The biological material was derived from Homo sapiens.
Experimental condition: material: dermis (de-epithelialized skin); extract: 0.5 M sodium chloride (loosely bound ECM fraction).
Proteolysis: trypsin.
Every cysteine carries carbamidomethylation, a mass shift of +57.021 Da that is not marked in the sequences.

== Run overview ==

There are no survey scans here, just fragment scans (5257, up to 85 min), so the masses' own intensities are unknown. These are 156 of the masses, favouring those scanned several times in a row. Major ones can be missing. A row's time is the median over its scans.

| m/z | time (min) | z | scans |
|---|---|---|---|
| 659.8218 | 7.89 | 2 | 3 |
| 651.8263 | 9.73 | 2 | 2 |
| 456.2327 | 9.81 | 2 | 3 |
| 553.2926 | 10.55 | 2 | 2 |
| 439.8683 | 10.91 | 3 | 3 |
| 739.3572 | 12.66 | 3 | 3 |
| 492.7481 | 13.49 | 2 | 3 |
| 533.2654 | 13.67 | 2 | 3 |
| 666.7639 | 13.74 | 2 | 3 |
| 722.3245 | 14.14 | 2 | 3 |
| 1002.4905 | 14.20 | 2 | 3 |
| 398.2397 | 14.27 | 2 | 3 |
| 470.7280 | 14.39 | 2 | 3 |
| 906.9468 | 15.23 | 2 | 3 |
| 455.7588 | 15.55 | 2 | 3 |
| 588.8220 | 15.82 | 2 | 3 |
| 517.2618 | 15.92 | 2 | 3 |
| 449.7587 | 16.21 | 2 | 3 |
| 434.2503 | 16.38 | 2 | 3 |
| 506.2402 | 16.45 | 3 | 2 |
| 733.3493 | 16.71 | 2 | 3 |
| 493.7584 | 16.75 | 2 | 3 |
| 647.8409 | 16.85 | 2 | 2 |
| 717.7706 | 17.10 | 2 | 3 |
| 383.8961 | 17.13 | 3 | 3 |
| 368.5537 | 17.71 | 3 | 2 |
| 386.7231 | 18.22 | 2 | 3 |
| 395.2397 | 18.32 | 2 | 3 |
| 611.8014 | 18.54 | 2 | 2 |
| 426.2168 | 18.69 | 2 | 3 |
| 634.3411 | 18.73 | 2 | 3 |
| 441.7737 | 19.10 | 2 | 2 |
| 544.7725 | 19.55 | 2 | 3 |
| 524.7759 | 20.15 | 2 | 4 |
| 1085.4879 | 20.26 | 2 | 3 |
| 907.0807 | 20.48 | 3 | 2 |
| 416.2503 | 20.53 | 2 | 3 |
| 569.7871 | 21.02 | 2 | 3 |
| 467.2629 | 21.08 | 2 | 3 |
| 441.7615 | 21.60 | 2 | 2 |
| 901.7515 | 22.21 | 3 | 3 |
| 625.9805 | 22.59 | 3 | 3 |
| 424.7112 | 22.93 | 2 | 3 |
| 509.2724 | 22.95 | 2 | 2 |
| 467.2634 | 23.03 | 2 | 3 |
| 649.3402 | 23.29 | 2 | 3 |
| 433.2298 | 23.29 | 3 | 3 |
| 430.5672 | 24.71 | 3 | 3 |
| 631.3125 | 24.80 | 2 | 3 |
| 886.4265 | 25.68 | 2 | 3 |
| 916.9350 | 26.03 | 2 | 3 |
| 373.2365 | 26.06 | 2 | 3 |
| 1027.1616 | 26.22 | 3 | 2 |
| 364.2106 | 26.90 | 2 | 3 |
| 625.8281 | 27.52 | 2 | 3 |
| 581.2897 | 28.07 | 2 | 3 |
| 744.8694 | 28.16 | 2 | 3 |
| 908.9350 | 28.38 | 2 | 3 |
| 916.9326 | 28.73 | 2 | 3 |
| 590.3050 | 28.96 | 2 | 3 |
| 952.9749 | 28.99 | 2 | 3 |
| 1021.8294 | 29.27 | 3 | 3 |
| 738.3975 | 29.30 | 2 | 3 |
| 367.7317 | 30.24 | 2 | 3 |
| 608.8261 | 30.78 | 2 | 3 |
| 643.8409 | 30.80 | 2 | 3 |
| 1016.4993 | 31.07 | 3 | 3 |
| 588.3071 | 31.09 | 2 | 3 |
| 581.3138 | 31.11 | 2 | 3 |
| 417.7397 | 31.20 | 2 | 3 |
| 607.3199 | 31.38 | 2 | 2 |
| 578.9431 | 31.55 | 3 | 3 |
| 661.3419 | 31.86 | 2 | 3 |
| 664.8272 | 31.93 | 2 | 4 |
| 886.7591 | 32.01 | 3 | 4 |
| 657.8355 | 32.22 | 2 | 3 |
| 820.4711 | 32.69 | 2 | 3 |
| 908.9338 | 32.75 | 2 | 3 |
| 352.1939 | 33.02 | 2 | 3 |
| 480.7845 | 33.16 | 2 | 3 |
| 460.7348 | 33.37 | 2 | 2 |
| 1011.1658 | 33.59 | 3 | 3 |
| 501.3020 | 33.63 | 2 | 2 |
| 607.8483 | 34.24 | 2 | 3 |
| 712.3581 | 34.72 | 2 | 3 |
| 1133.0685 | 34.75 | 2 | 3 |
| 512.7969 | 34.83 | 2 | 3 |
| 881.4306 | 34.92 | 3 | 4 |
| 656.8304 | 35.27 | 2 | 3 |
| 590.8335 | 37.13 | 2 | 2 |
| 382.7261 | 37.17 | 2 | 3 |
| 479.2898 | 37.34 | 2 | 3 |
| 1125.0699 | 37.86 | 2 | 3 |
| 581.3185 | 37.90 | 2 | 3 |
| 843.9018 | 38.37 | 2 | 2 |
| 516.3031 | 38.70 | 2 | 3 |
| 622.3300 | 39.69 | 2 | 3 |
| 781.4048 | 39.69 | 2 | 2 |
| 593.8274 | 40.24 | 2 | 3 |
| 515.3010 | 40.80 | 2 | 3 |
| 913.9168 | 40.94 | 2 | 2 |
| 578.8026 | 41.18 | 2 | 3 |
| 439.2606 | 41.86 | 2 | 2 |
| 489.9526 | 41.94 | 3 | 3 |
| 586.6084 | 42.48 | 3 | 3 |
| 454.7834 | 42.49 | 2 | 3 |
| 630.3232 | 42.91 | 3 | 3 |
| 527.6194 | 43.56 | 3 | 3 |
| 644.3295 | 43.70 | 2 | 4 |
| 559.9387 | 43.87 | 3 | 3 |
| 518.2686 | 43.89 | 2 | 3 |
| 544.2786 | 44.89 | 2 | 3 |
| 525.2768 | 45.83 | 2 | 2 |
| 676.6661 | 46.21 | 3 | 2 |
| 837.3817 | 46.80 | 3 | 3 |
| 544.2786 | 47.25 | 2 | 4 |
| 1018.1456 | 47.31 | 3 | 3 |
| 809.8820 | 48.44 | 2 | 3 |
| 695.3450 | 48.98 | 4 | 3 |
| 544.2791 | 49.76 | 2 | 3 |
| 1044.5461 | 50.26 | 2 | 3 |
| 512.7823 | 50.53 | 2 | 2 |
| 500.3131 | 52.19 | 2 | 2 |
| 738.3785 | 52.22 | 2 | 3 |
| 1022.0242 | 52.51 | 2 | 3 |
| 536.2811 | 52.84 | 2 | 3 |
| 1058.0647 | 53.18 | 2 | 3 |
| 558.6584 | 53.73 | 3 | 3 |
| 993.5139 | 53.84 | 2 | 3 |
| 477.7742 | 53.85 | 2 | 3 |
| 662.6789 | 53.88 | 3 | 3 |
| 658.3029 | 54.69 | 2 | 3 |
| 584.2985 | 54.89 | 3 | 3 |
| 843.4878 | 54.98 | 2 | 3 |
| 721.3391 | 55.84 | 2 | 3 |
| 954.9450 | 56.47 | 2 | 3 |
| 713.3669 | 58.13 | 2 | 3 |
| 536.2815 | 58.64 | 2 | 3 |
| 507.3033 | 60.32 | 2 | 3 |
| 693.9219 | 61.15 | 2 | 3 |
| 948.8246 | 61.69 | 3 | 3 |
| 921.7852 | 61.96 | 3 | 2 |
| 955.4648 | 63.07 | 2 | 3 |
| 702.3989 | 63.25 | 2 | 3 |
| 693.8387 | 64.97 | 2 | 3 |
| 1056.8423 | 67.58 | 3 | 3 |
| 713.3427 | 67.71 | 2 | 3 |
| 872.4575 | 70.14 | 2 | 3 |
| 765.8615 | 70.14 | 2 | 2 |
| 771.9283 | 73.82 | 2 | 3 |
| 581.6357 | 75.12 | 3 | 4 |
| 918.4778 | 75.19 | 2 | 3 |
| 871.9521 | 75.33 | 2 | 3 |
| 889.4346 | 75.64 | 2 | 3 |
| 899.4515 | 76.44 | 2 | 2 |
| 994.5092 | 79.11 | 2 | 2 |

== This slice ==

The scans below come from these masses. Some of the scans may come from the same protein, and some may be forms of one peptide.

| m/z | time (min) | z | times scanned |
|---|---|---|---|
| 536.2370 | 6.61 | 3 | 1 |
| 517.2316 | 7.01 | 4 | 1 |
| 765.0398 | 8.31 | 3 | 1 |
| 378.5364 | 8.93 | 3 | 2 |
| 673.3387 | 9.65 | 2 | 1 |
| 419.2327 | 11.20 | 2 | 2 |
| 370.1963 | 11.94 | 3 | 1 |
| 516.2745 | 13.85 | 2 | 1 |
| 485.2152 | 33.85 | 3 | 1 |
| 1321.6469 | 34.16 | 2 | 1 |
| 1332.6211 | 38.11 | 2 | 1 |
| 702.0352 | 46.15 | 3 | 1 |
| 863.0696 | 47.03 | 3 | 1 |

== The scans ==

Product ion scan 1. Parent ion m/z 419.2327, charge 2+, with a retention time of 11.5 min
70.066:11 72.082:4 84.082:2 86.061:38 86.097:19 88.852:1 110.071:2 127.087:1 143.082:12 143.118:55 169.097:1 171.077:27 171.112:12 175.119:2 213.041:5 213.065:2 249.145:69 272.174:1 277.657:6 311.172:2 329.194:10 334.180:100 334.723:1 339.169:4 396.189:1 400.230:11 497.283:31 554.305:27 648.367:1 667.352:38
Peptide call: IGYKNSR
Confidence in the match: low, 45%
Other candidates: other (low, 55%)
From: Arylamine N-acetyltransferase 2 (NAT2, P11245), if the peptide is right
Ions assigned:
84.082	imm. K-NH3
86.097	imm. L/I
143.118	a2
171.112	b2
175.119	y1
334.180	b3
667.352	y5

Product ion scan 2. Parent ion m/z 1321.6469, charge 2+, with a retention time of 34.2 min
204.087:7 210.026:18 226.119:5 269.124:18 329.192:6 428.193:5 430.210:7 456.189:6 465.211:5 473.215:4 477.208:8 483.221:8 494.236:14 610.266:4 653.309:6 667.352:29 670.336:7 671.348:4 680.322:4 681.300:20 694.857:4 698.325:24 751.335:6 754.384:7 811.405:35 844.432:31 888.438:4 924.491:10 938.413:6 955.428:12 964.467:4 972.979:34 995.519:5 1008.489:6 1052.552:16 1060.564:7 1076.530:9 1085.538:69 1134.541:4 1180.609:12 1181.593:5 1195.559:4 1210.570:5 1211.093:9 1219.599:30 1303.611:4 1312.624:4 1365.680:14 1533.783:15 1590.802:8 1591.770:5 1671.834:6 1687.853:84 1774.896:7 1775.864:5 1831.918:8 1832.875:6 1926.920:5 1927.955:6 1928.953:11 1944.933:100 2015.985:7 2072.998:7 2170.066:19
Peptide call: GFPGNPGAP(ox)GSPGPAGQQGAIGSP(ox)GPAGPR
Confidence in the match: very low, 35%
Other candidates: other (medium, 65%)
From: Collagen alpha-1(III) chain (COL3A1, P02461), if the peptide is right
Ions assigned:
226.119	internal PGA
269.124	internal PGN
329.192	y3
456.189	b5-NH3
473.215	b5
483.221	internal PGAP(ox)GS
494.236	internal PGNPGA
610.266	b7-NH3
667.352	y7
680.322	b8-H2O
681.300	b8-NH3
698.325	b8
754.384	y8
811.405	y9
844.432	y19^2
924.491	y10
938.413	b11-NH3
955.428	b11
964.467	y22-NH3^2
972.979	y22^2
995.519	y11
1008.489	y23^2
1052.552	y12
1076.530	y25-H2O^2
1085.538	y25^2
1180.609	y13
1211.093	y28-NH3^2
1219.599	y28^2
1312.624	prec-H2O^2
1365.680	y15
1533.783	y17
1590.802	y18
1687.853	y19
1774.896	y20
1831.918	y21
1926.920	y22-H2O
1944.933	y22
2015.985	y23
2072.998	y24
2170.066	y25

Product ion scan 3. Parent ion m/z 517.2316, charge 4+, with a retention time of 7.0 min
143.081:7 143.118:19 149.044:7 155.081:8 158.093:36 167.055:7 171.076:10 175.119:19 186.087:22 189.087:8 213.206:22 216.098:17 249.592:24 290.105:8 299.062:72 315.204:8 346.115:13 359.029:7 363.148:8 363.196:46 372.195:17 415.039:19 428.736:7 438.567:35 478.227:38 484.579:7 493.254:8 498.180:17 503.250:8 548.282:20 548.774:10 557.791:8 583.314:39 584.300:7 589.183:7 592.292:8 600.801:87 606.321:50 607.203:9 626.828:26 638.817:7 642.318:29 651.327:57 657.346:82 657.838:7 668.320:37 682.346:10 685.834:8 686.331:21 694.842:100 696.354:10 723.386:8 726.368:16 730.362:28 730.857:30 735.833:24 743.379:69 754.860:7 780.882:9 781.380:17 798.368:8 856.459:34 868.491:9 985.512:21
Peptide call: NACCTASTSQELHKDTSR
Confidence in the match: high, 99%
From: Folate receptor beta (FOLR2, P14207) (or a close relative)
Ions assigned:
158.093	a2
171.076	internal ST-H2O
175.119	y1
186.087	b2
189.087	internal ST
216.098	internal SQ
346.115	b3
363.196	y3
372.195	y6^2
428.736	y7^2
478.227	y4
493.254	y8^2
548.282	y9-H2O^2
548.774	y9-NH3^2
589.183	b5-H2O
592.292	y10-NH3^2
600.801	y10^2
606.321	y5
607.203	b5
642.318	y11-H2O^2
651.327	y11^2
685.834	y12-H2O^2
686.331	y12-NH3^2
694.842	y12^2
730.362	y13^2
730.857	y13^2 M+1
743.379	y6
780.882	y14^2
781.380	y14^2 M+1
856.459	y7
985.512	y8

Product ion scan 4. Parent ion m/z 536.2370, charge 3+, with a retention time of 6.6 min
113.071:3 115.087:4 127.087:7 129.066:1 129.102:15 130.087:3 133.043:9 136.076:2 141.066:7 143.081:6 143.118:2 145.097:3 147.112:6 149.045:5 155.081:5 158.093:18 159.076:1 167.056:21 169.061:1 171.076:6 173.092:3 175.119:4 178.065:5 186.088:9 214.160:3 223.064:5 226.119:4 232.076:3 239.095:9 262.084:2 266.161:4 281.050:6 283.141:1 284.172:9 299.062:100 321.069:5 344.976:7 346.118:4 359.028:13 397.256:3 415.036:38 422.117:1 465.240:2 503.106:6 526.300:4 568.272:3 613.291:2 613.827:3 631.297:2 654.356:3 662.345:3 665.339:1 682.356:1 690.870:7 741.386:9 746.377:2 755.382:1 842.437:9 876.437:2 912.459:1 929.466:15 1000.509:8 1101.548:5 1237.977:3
Compared with scan 3, this peptide measures about 459.21 Da lighter. The peaks in common include scan 3's b2 and b3. Shifted by that mass, divided by the ion's charge: scan 3's y5 to 147.112 (y1 here), y6 to 284.172 (y2 here), y7 to 397.256 (y3 here), y8 to 526.300 (y4 here), y12^2 to 465.240 (y8^2 here).
Peptide call: NACCTASTSQELHK
Confidence in the match: high, 99%
From: Folate receptor beta (FOLR2, P14207) (or a close relative)
Ions assigned:
129.102	y1-H2O
130.087	y1-NH3
133.043	imm. C(cam)
147.112	y1
158.093	a2
169.061	b2-NH3
186.088	b2
266.161	y2-H2O
284.172	y2
346.118	b3
397.256	y3
422.117	internal CCT
465.240	y8^2
526.300	y4
631.297	y11^2
654.356	y5
741.386	y6
842.437	y7
929.466	y8
1000.509	y9
1101.548	y10

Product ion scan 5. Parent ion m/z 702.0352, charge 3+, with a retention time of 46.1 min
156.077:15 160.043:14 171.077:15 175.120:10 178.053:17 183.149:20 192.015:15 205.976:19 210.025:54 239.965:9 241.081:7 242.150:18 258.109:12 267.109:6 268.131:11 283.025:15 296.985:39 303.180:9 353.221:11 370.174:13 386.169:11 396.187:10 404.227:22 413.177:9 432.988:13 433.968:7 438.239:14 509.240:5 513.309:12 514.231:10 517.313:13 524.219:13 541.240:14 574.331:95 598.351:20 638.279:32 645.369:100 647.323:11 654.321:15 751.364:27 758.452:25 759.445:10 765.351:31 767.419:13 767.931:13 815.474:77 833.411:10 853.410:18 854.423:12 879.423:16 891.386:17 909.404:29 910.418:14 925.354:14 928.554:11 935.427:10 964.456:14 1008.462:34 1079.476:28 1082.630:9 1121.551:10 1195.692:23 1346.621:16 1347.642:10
Peptide call: GSP(ox)GAQGPP(ox)GAP(ox)GPLGIAGITGAR
Confidence in the match: very low, 35%
Other candidates: other (medium, 65%)
From: Collagen alpha-1(III) chain (COL3A1, P02461), if the peptide is right
Ions assigned:
171.077	internal P(ox)G
175.120	y1
242.150	internal GIA
258.109	b3
268.131	internal GPP(ox)
303.180	y3
370.174	internal P(ox)GAQ
386.169	b5
396.187	internal QGPP(ox)
404.227	y4
513.309	y11^2
514.231	b6
517.313	y5
574.331	y6
598.351	y13^2
645.369	y7
758.452	y8
767.419	y17^2
815.474	y9
891.386	b11-H2O
909.404	b11
928.554	y10
1079.476	b13
1082.630	y12
1195.692	y13
1346.621	b16

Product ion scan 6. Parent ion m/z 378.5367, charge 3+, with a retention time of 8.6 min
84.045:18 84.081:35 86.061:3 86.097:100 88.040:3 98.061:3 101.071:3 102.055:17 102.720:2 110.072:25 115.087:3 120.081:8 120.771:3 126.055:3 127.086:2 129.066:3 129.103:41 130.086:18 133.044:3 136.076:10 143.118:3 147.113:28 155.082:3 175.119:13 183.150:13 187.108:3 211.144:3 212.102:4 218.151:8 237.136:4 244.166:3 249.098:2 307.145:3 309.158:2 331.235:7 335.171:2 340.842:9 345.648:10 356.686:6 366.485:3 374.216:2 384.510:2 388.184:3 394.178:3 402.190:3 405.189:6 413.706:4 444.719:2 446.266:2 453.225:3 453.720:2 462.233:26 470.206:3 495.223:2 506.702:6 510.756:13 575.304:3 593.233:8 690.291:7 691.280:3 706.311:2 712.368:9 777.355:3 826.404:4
Peptide call: LPPNHEDLAK
Confidence in the match: high, 99%
From: Mast cell carboxypeptidase A (CPA3, P15088)
Ions assigned:
84.045	imm. E-H2O
84.081	imm. K-NH3
86.097	imm. L/I
88.040	imm. D
102.055	imm. E
110.072	imm. H
129.103	y1-H2O
130.086	y1-NH3
147.113	y1
183.150	a2
211.144	b2
212.102	internal PN
218.151	y2
309.158	internal PPN
331.235	y3
340.842	y9^3
356.686	y6^2
402.190	b7^2
405.189	y7-NH3^2
413.706	y7^2
446.266	y4
453.225	y8-H2O^2
453.720	y8-NH3^2
462.233	y8^2
495.223	internal HEDL
510.756	y9^2
575.304	y5
593.233	internal PNHED
706.311	internal PNHEDL
712.368	y6
826.404	y7

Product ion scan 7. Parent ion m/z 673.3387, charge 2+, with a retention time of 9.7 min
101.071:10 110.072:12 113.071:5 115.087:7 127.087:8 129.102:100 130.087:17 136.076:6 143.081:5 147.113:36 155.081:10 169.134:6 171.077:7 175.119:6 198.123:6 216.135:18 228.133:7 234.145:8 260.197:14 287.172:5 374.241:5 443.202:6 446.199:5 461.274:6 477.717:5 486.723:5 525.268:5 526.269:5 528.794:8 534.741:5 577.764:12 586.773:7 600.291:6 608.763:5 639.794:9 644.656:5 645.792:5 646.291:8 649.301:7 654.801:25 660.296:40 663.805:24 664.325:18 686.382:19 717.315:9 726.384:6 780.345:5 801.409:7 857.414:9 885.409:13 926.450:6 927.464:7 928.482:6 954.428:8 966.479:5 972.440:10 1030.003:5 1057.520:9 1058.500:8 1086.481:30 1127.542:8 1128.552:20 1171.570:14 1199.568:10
Peptide call: SSDRVDGPASNLK
Confidence in the match: high, 99%
From: Collagen alpha-3(VI) chain (COL6A3, P12111)
Ions assigned:
129.102	y1-H2O
130.087	y1-NH3
147.113	y1
260.197	y2
374.241	y3
443.202	b9^2
446.199	b4
461.274	y4
477.717	b10-H2O^2
486.723	b10^2
528.794	y10^2
534.741	b11-H2O^2
600.291	b12^2
660.296	b6
664.325	prec-H2O^2
686.382	y7
717.315	b7
801.409	y8
857.414	a9
885.409	b9
954.428	b10-H2O
972.440	b10
1086.481	b11
1171.570	a12
1199.568	b12

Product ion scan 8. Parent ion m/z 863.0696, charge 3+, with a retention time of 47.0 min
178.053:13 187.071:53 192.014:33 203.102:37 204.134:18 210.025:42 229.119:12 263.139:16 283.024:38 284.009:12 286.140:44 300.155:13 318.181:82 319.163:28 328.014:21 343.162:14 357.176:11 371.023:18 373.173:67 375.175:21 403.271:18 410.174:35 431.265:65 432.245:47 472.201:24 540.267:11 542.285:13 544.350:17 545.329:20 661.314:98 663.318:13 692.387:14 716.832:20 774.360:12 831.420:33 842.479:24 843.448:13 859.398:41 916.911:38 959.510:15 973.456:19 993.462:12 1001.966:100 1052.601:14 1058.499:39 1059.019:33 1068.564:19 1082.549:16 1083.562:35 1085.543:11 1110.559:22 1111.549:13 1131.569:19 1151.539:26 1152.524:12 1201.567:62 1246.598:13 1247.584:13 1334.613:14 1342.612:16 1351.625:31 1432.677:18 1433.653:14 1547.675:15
Peptide call: GEVGEIGLDGLDGEDGDKGLPGSSGEK
Confidence in the match: high, 99%
From: Collagen alpha-3(VI) chain (COL6A3, P12111)
Ions assigned:
187.071	b2
286.140	b3
300.155	internal GEI
343.162	b4
357.176	internal GEIG
472.201	b5
661.314	y7
716.832	y15^2
831.420	y9
859.398	y18^2
916.911	y19^2
959.510	y10
973.456	y20^2
993.462	y21-NH3^2
1001.966	y21^2
1058.499	y22^2
1131.569	y12
1151.539	y24^2
1246.598	y13
1547.675	y16

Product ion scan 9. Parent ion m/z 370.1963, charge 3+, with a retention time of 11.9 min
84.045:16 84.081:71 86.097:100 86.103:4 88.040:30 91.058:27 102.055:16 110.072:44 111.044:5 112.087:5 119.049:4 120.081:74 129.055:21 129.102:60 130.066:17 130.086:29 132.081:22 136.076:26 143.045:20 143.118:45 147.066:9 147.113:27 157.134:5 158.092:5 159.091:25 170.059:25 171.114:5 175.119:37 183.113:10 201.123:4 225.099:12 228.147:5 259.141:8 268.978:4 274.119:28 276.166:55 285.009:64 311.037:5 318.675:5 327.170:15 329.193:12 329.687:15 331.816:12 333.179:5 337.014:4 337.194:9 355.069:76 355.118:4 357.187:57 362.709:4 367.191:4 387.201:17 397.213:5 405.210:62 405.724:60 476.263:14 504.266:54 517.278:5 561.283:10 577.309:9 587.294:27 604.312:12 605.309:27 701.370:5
Peptide call: RAEFTVETR
Confidence in the match: high, 99%
From: Filamin-A (FLNA, P21333)
Ions assigned:
84.045	imm. E-H2O
102.055	imm. E
112.087	imm. R-NH3
120.081	imm. F
158.092	y1-NH3
175.119	y1
228.147	b2
259.141	y2-NH3
276.166	y2
329.193	a3
357.187	b3
387.201	y3-H2O
405.210	y3
476.263	a4
504.266	b4
577.309	a5
587.294	b5-H2O
605.309	b5

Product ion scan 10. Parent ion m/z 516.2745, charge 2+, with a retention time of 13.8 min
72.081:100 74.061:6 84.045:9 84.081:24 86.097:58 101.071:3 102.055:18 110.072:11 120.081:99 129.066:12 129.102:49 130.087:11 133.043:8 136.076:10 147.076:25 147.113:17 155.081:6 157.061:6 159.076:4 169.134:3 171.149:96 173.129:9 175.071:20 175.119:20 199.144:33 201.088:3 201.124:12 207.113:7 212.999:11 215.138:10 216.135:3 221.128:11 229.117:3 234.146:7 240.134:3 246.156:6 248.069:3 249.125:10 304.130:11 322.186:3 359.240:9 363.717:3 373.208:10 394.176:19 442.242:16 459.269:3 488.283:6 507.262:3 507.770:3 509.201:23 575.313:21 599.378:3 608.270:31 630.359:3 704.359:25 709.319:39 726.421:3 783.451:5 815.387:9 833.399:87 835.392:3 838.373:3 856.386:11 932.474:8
Peptide call: VVEESELAR
Confidence in the match: high, 99%
From: Complement component C9 (C9, P02748)
Ions assigned:
72.081	imm. V
84.045	imm. E-H2O
86.097	imm. L/I
102.055	imm. E
171.149	a2
175.119	y1
199.144	b2
201.124	internal VE-CO
229.117	internal VE
246.156	y2
359.240	y3
488.283	y4
507.262	prec-H2O^2
575.313	y5
704.359	y6
815.387	y7-H2O
833.399	y7
932.474	y8
Further peaks fit a co-eluting peptide: SSFTVDCSK, charge 2, m/z 515.73; its peaks: y1 147.113, b2 175.071, y2 234.146, y3 394.176, y4 509.201, y5 608.270, y6 709.319, y7 856.386

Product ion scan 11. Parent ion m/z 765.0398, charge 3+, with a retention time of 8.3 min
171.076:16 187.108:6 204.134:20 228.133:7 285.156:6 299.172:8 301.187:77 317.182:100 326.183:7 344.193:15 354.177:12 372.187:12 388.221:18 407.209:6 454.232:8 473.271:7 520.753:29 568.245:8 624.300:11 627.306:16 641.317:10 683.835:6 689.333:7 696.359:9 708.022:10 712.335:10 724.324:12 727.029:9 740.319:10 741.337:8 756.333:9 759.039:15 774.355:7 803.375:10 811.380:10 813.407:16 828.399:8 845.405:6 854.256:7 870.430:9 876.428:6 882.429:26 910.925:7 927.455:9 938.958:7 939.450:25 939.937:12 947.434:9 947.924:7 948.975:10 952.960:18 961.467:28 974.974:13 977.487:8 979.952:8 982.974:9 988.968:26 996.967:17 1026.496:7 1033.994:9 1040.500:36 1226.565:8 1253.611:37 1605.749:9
Peptide call: GGLGSP(ox)GPKGDKGEP(ox)GGPGADGVP(ox)GK
Confidence in the match: medium, 70%
Other candidates: other (very low, 30%)
From: Collagen alpha-1(III) chain (COL3A1, P02461), if the peptide is right
Ions assigned:
171.076	internal P(ox)G
187.108	y2-NH3
204.134	y2
228.133	b3
285.156	b4
299.172	y3-H2O
317.182	y3
344.193	a5
354.177	b5-H2O
372.187	b5
407.209	y9^2
473.271	y5
520.753	y12^2
627.306	b14^2
683.835	b15^2
689.333	y23^3
727.029	y24^3
759.039	prec-H2O^3
813.407	y9
870.430	y10
876.428	y19^2
910.925	b21^2
927.455	y11
939.450	b11
952.960	y21-NH3^2
961.467	y21^2
979.952	b23-H2O^2
988.968	b23^2
1040.500	y12
1226.565	y14
1253.611	b14

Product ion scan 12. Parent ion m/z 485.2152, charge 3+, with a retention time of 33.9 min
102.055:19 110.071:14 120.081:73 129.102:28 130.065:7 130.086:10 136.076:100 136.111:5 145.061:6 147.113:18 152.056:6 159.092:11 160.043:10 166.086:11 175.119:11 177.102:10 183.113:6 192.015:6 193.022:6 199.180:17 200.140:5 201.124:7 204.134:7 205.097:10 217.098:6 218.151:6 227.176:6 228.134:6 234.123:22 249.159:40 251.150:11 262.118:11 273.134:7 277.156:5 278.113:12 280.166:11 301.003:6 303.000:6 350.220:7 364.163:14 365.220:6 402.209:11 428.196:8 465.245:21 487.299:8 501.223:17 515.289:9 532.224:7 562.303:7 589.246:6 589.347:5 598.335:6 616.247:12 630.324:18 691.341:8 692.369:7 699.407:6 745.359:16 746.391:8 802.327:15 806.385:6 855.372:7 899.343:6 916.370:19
Peptide call: LYNFNWDHCGK
Confidence in the match: high, 99%
From: Folate receptor beta (FOLR2, P14207) (or a close relative)
Ions assigned:
110.071	imm. H
120.081	imm. F
129.102	y1-H2O
130.086	y1-NH3
136.076	imm. Y
147.113	y1
159.092	imm. W
204.134	y2
234.123	internal NF-CO
249.159	a2
262.118	internal NF
277.156	b2
278.113	internal YN
364.163	y3
501.223	y4
532.224	y8^2
589.246	y9^2
616.247	y5
802.327	y6
899.343	y7-NH3
916.370	y7

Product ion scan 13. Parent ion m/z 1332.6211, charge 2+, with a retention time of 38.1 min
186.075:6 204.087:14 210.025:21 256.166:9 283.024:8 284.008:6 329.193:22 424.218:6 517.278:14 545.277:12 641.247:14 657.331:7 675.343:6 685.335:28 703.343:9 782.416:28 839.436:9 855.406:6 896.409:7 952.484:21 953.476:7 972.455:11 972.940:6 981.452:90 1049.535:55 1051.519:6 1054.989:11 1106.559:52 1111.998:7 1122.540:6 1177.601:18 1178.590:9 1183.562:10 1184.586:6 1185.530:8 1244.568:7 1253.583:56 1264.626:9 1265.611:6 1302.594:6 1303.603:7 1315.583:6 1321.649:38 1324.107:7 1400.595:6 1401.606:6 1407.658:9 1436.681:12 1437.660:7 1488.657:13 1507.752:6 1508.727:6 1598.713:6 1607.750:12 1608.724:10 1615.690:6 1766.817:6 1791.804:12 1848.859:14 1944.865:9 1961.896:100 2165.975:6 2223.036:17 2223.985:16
Peptide call: GTP(ox)GIGGFP(ox)GPSGNDGSAGPP(ox)GPP(ox)GSVGPR
Confidence in the match: medium, 70%
Other candidates: other (very low, 30%)
From: Collagen alpha-1(VII) chain (COL7A1, Q02388), if the peptide is right
Ions assigned:
329.193	y3
424.218	b5-H2O
675.343	a8
685.335	b8-H2O
703.343	b8
782.416	y8
839.436	y9
855.406	b10-H2O
896.409	y20^2
952.484	y10
972.455	y22-H2O^2
972.940	y22-NH3^2
981.452	y22^2
1049.535	y11
1054.989	y23^2
1106.559	y12
1111.998	y25^2
1177.601	y13
1244.568	y28-H2O^2
1253.583	y28^2
1264.626	y14
1321.649	y15
1324.107	prec-NH3^2
1400.595	b16
1401.606	b16 M+1
1436.681	y16
1607.750	y18
1615.690	b19
1791.804	y20
1848.859	y21
1944.865	y22-NH3
1961.896	y22
2165.975	y24
2223.036	y25

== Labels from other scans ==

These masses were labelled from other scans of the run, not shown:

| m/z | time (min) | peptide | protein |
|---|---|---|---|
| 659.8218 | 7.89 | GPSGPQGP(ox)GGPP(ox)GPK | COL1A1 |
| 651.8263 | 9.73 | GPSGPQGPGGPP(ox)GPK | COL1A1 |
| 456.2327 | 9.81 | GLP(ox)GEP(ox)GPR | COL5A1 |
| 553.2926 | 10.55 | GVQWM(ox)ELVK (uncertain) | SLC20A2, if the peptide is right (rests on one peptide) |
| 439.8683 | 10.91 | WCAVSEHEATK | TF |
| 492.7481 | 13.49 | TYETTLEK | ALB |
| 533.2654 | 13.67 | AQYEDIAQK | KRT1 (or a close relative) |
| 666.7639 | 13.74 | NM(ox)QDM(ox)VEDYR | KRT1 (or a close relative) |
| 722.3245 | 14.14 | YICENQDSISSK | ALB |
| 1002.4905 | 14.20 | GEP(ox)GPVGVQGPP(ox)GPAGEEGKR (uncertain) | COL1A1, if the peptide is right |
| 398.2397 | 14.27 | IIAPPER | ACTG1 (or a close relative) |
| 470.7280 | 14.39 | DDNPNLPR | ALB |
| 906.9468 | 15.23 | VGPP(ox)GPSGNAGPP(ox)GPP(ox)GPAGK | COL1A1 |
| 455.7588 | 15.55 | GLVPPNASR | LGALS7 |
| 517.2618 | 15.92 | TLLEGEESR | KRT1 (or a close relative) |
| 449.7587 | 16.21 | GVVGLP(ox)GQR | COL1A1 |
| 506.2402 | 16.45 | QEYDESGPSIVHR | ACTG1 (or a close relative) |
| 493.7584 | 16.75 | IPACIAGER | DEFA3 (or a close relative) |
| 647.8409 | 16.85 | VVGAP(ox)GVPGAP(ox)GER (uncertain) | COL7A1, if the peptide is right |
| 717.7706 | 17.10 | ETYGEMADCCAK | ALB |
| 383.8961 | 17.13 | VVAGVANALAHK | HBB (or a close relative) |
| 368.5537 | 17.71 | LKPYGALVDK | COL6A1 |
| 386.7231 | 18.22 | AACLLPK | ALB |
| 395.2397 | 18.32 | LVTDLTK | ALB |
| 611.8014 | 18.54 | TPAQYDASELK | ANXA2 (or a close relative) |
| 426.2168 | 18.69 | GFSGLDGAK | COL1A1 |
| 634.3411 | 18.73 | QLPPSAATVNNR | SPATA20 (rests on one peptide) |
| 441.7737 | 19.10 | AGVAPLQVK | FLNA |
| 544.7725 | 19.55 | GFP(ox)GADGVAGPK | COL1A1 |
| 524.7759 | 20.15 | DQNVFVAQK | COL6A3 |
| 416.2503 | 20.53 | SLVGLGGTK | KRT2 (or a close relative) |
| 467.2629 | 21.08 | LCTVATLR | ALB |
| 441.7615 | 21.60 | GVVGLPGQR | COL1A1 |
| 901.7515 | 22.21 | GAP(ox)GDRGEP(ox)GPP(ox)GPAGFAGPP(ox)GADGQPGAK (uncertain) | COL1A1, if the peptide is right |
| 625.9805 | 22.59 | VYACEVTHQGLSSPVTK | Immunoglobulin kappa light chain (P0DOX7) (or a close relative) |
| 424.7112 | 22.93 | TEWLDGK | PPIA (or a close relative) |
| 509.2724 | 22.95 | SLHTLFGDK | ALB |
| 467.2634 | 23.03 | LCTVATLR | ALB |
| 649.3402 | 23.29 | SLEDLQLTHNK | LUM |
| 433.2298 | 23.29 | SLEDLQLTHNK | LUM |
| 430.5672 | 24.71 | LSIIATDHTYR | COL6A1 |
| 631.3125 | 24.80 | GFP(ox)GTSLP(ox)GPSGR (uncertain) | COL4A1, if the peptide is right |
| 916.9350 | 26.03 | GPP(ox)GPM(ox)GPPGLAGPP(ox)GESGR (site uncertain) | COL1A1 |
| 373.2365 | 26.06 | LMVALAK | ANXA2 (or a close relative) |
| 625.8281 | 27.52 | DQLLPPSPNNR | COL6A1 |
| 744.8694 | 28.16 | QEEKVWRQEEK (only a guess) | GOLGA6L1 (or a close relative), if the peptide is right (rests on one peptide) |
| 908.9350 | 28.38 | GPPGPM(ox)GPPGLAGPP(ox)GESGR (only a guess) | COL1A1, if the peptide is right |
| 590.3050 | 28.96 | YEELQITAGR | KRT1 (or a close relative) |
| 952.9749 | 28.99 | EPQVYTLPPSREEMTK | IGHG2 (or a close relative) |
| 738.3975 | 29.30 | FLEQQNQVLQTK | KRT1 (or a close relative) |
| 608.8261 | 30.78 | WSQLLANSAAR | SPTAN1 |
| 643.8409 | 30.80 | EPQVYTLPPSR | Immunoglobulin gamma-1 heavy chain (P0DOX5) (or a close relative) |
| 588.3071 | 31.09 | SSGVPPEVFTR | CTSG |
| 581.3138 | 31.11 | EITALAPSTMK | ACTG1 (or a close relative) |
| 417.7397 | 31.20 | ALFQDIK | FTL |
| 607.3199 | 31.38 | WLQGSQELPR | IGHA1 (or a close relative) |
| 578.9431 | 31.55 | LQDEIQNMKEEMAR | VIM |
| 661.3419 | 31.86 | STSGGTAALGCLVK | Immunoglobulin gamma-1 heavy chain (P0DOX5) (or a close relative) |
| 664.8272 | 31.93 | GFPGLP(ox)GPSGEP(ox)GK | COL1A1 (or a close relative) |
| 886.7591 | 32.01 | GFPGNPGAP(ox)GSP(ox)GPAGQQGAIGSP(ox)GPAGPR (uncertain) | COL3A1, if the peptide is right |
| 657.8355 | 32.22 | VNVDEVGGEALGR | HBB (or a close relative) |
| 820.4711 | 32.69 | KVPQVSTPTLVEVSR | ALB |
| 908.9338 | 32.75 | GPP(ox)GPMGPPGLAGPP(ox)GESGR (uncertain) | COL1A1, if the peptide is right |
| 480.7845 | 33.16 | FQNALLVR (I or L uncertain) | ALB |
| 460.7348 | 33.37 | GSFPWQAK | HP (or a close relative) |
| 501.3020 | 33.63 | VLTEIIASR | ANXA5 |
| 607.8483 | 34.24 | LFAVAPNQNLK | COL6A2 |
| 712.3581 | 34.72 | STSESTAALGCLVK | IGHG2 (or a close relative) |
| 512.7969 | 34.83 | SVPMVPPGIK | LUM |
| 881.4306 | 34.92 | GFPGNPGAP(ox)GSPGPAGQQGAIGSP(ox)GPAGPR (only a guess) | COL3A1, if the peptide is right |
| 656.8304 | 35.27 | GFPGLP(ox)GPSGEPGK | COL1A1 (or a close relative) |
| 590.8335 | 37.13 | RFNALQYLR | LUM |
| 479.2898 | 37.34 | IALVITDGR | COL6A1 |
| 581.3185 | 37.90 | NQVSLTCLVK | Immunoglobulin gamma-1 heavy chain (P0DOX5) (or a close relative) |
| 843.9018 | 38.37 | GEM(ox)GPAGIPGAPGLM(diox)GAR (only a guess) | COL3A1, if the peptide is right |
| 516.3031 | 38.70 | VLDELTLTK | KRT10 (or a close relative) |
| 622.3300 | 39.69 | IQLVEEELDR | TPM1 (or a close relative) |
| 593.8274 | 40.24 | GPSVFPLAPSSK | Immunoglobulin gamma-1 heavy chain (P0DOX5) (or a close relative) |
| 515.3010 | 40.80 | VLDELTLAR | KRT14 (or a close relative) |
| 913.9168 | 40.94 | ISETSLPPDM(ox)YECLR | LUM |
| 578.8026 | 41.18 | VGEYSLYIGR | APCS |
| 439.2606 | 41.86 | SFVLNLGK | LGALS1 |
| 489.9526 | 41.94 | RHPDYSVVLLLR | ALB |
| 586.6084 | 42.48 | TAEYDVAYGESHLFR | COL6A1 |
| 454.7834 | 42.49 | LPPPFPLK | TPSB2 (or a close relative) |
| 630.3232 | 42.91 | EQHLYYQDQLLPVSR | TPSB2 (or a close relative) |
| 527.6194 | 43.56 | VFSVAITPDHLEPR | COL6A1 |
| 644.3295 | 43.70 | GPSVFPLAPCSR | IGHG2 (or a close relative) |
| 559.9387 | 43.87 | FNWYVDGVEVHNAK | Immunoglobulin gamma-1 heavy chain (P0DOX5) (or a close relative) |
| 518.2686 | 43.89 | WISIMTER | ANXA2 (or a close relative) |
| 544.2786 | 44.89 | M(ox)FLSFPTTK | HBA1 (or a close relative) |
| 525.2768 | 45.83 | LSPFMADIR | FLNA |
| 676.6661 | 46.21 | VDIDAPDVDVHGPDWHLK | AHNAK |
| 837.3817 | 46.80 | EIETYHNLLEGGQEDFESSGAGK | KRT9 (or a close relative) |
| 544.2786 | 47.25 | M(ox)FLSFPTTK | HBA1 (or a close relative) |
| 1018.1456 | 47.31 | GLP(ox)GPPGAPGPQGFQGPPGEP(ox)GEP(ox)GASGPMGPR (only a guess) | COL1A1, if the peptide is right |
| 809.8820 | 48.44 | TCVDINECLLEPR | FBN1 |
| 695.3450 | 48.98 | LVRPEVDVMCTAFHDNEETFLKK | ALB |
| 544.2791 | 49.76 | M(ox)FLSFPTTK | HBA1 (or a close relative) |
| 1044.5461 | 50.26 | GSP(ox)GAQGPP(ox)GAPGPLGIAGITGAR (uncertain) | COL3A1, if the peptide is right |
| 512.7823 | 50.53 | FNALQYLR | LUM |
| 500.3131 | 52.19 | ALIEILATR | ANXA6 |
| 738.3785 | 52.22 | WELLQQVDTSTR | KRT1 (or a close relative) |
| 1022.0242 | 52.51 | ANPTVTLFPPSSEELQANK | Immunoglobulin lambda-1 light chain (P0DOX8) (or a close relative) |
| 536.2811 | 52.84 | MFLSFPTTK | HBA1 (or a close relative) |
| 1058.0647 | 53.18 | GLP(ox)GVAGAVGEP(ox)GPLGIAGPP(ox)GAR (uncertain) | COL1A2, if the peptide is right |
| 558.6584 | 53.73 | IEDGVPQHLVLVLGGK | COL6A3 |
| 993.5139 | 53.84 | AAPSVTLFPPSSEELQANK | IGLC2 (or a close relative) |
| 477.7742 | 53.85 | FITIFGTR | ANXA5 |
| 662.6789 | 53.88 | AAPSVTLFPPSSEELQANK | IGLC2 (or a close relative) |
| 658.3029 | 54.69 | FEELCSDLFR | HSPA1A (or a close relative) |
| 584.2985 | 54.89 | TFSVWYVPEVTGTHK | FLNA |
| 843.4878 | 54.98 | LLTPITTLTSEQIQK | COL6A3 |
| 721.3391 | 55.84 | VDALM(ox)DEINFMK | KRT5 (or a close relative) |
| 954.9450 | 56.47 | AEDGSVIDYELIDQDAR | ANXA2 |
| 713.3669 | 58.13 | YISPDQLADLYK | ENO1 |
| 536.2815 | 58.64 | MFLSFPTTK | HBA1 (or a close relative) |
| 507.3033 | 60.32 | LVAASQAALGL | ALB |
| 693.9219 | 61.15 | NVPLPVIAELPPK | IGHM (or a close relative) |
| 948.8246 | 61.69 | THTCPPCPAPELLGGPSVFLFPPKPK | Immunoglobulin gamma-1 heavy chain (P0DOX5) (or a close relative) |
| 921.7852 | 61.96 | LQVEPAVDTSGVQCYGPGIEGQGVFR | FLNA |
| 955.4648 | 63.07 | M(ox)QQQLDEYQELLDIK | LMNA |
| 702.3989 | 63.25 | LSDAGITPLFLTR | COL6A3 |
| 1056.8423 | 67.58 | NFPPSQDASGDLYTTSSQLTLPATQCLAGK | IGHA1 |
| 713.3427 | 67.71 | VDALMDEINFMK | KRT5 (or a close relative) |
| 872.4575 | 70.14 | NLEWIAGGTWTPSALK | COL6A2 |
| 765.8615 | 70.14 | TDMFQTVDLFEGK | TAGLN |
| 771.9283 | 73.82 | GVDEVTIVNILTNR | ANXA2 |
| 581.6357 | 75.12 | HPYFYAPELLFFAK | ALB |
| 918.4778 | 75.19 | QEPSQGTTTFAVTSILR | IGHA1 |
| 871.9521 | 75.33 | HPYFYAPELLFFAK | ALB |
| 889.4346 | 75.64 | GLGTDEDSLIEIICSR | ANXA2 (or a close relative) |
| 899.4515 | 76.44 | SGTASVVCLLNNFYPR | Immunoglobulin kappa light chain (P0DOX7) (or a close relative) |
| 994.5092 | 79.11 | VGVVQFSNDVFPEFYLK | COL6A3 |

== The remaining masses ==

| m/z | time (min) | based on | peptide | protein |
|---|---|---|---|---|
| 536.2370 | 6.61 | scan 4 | NACCTASTSQELHK | FOLR2 (or a close relative) |
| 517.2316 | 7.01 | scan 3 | NACCTASTSQELHKDTSR | FOLR2 (or a close relative) |
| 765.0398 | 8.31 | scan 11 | GGLGSP(ox)GPKGDKGEP(ox)GGPGADGVP(ox)GK (uncertain) | COL3A1, if the peptide is right |
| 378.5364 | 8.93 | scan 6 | LPPNHEDLAK | CPA3 |
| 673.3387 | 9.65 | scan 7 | SSDRVDGPASNLK | COL6A3 |
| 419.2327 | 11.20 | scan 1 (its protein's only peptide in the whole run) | IGYKNSR (only a guess) | NAT2, if the peptide is right (rests on one peptide) |
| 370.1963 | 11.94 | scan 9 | RAEFTVETR | FLNA |
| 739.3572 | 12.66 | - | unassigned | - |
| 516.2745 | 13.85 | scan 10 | VVEESELAR | C9 |
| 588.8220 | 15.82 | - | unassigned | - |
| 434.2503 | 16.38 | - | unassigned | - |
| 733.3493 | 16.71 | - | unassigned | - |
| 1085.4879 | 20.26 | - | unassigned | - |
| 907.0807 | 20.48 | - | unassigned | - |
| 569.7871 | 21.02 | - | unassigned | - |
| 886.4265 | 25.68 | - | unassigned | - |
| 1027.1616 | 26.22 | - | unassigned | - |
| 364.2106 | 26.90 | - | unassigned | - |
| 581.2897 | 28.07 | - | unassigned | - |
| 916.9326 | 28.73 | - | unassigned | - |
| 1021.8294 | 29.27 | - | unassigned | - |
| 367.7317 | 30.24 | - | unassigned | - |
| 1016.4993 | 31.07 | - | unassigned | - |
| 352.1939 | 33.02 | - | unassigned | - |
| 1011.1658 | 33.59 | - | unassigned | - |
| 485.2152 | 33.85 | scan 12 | LYNFNWDHCGK | FOLR2 (or a close relative) |
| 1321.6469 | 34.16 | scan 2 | GFPGNPGAP(ox)GSPGPAGQQGAIGSP(ox)GPAGPR (only a guess) | COL3A1, if the peptide is right |
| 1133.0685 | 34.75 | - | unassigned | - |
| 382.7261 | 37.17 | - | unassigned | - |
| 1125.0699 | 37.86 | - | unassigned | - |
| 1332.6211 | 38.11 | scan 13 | GTP(ox)GIGGFP(ox)GPSGNDGSAGPP(ox)GPP(ox)GSVGPR (uncertain) | COL7A1, if the peptide is right |
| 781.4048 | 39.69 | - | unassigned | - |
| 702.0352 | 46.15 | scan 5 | GSP(ox)GAQGPP(ox)GAP(ox)GPLGIAGITGAR (only a guess) | COL3A1, if the peptide is right |
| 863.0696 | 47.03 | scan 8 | GEVGEIGLDGLDGEDGDKGLPGSSGEK | COL6A3 |
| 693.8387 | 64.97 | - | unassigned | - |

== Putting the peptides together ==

- Scans 3, 4 and 12: 3 peptides of Folate receptor beta (FOLR2, P14207). These scans cover residues 57-85 of its 255 residues. Each could also come from a close relative.
- Scans 7 and 8: 2 peptides of Collagen alpha-3(VI) chain (COL6A3, P12111). These scans cover residues 952-964 and 2104-2130 of its 3177 residues.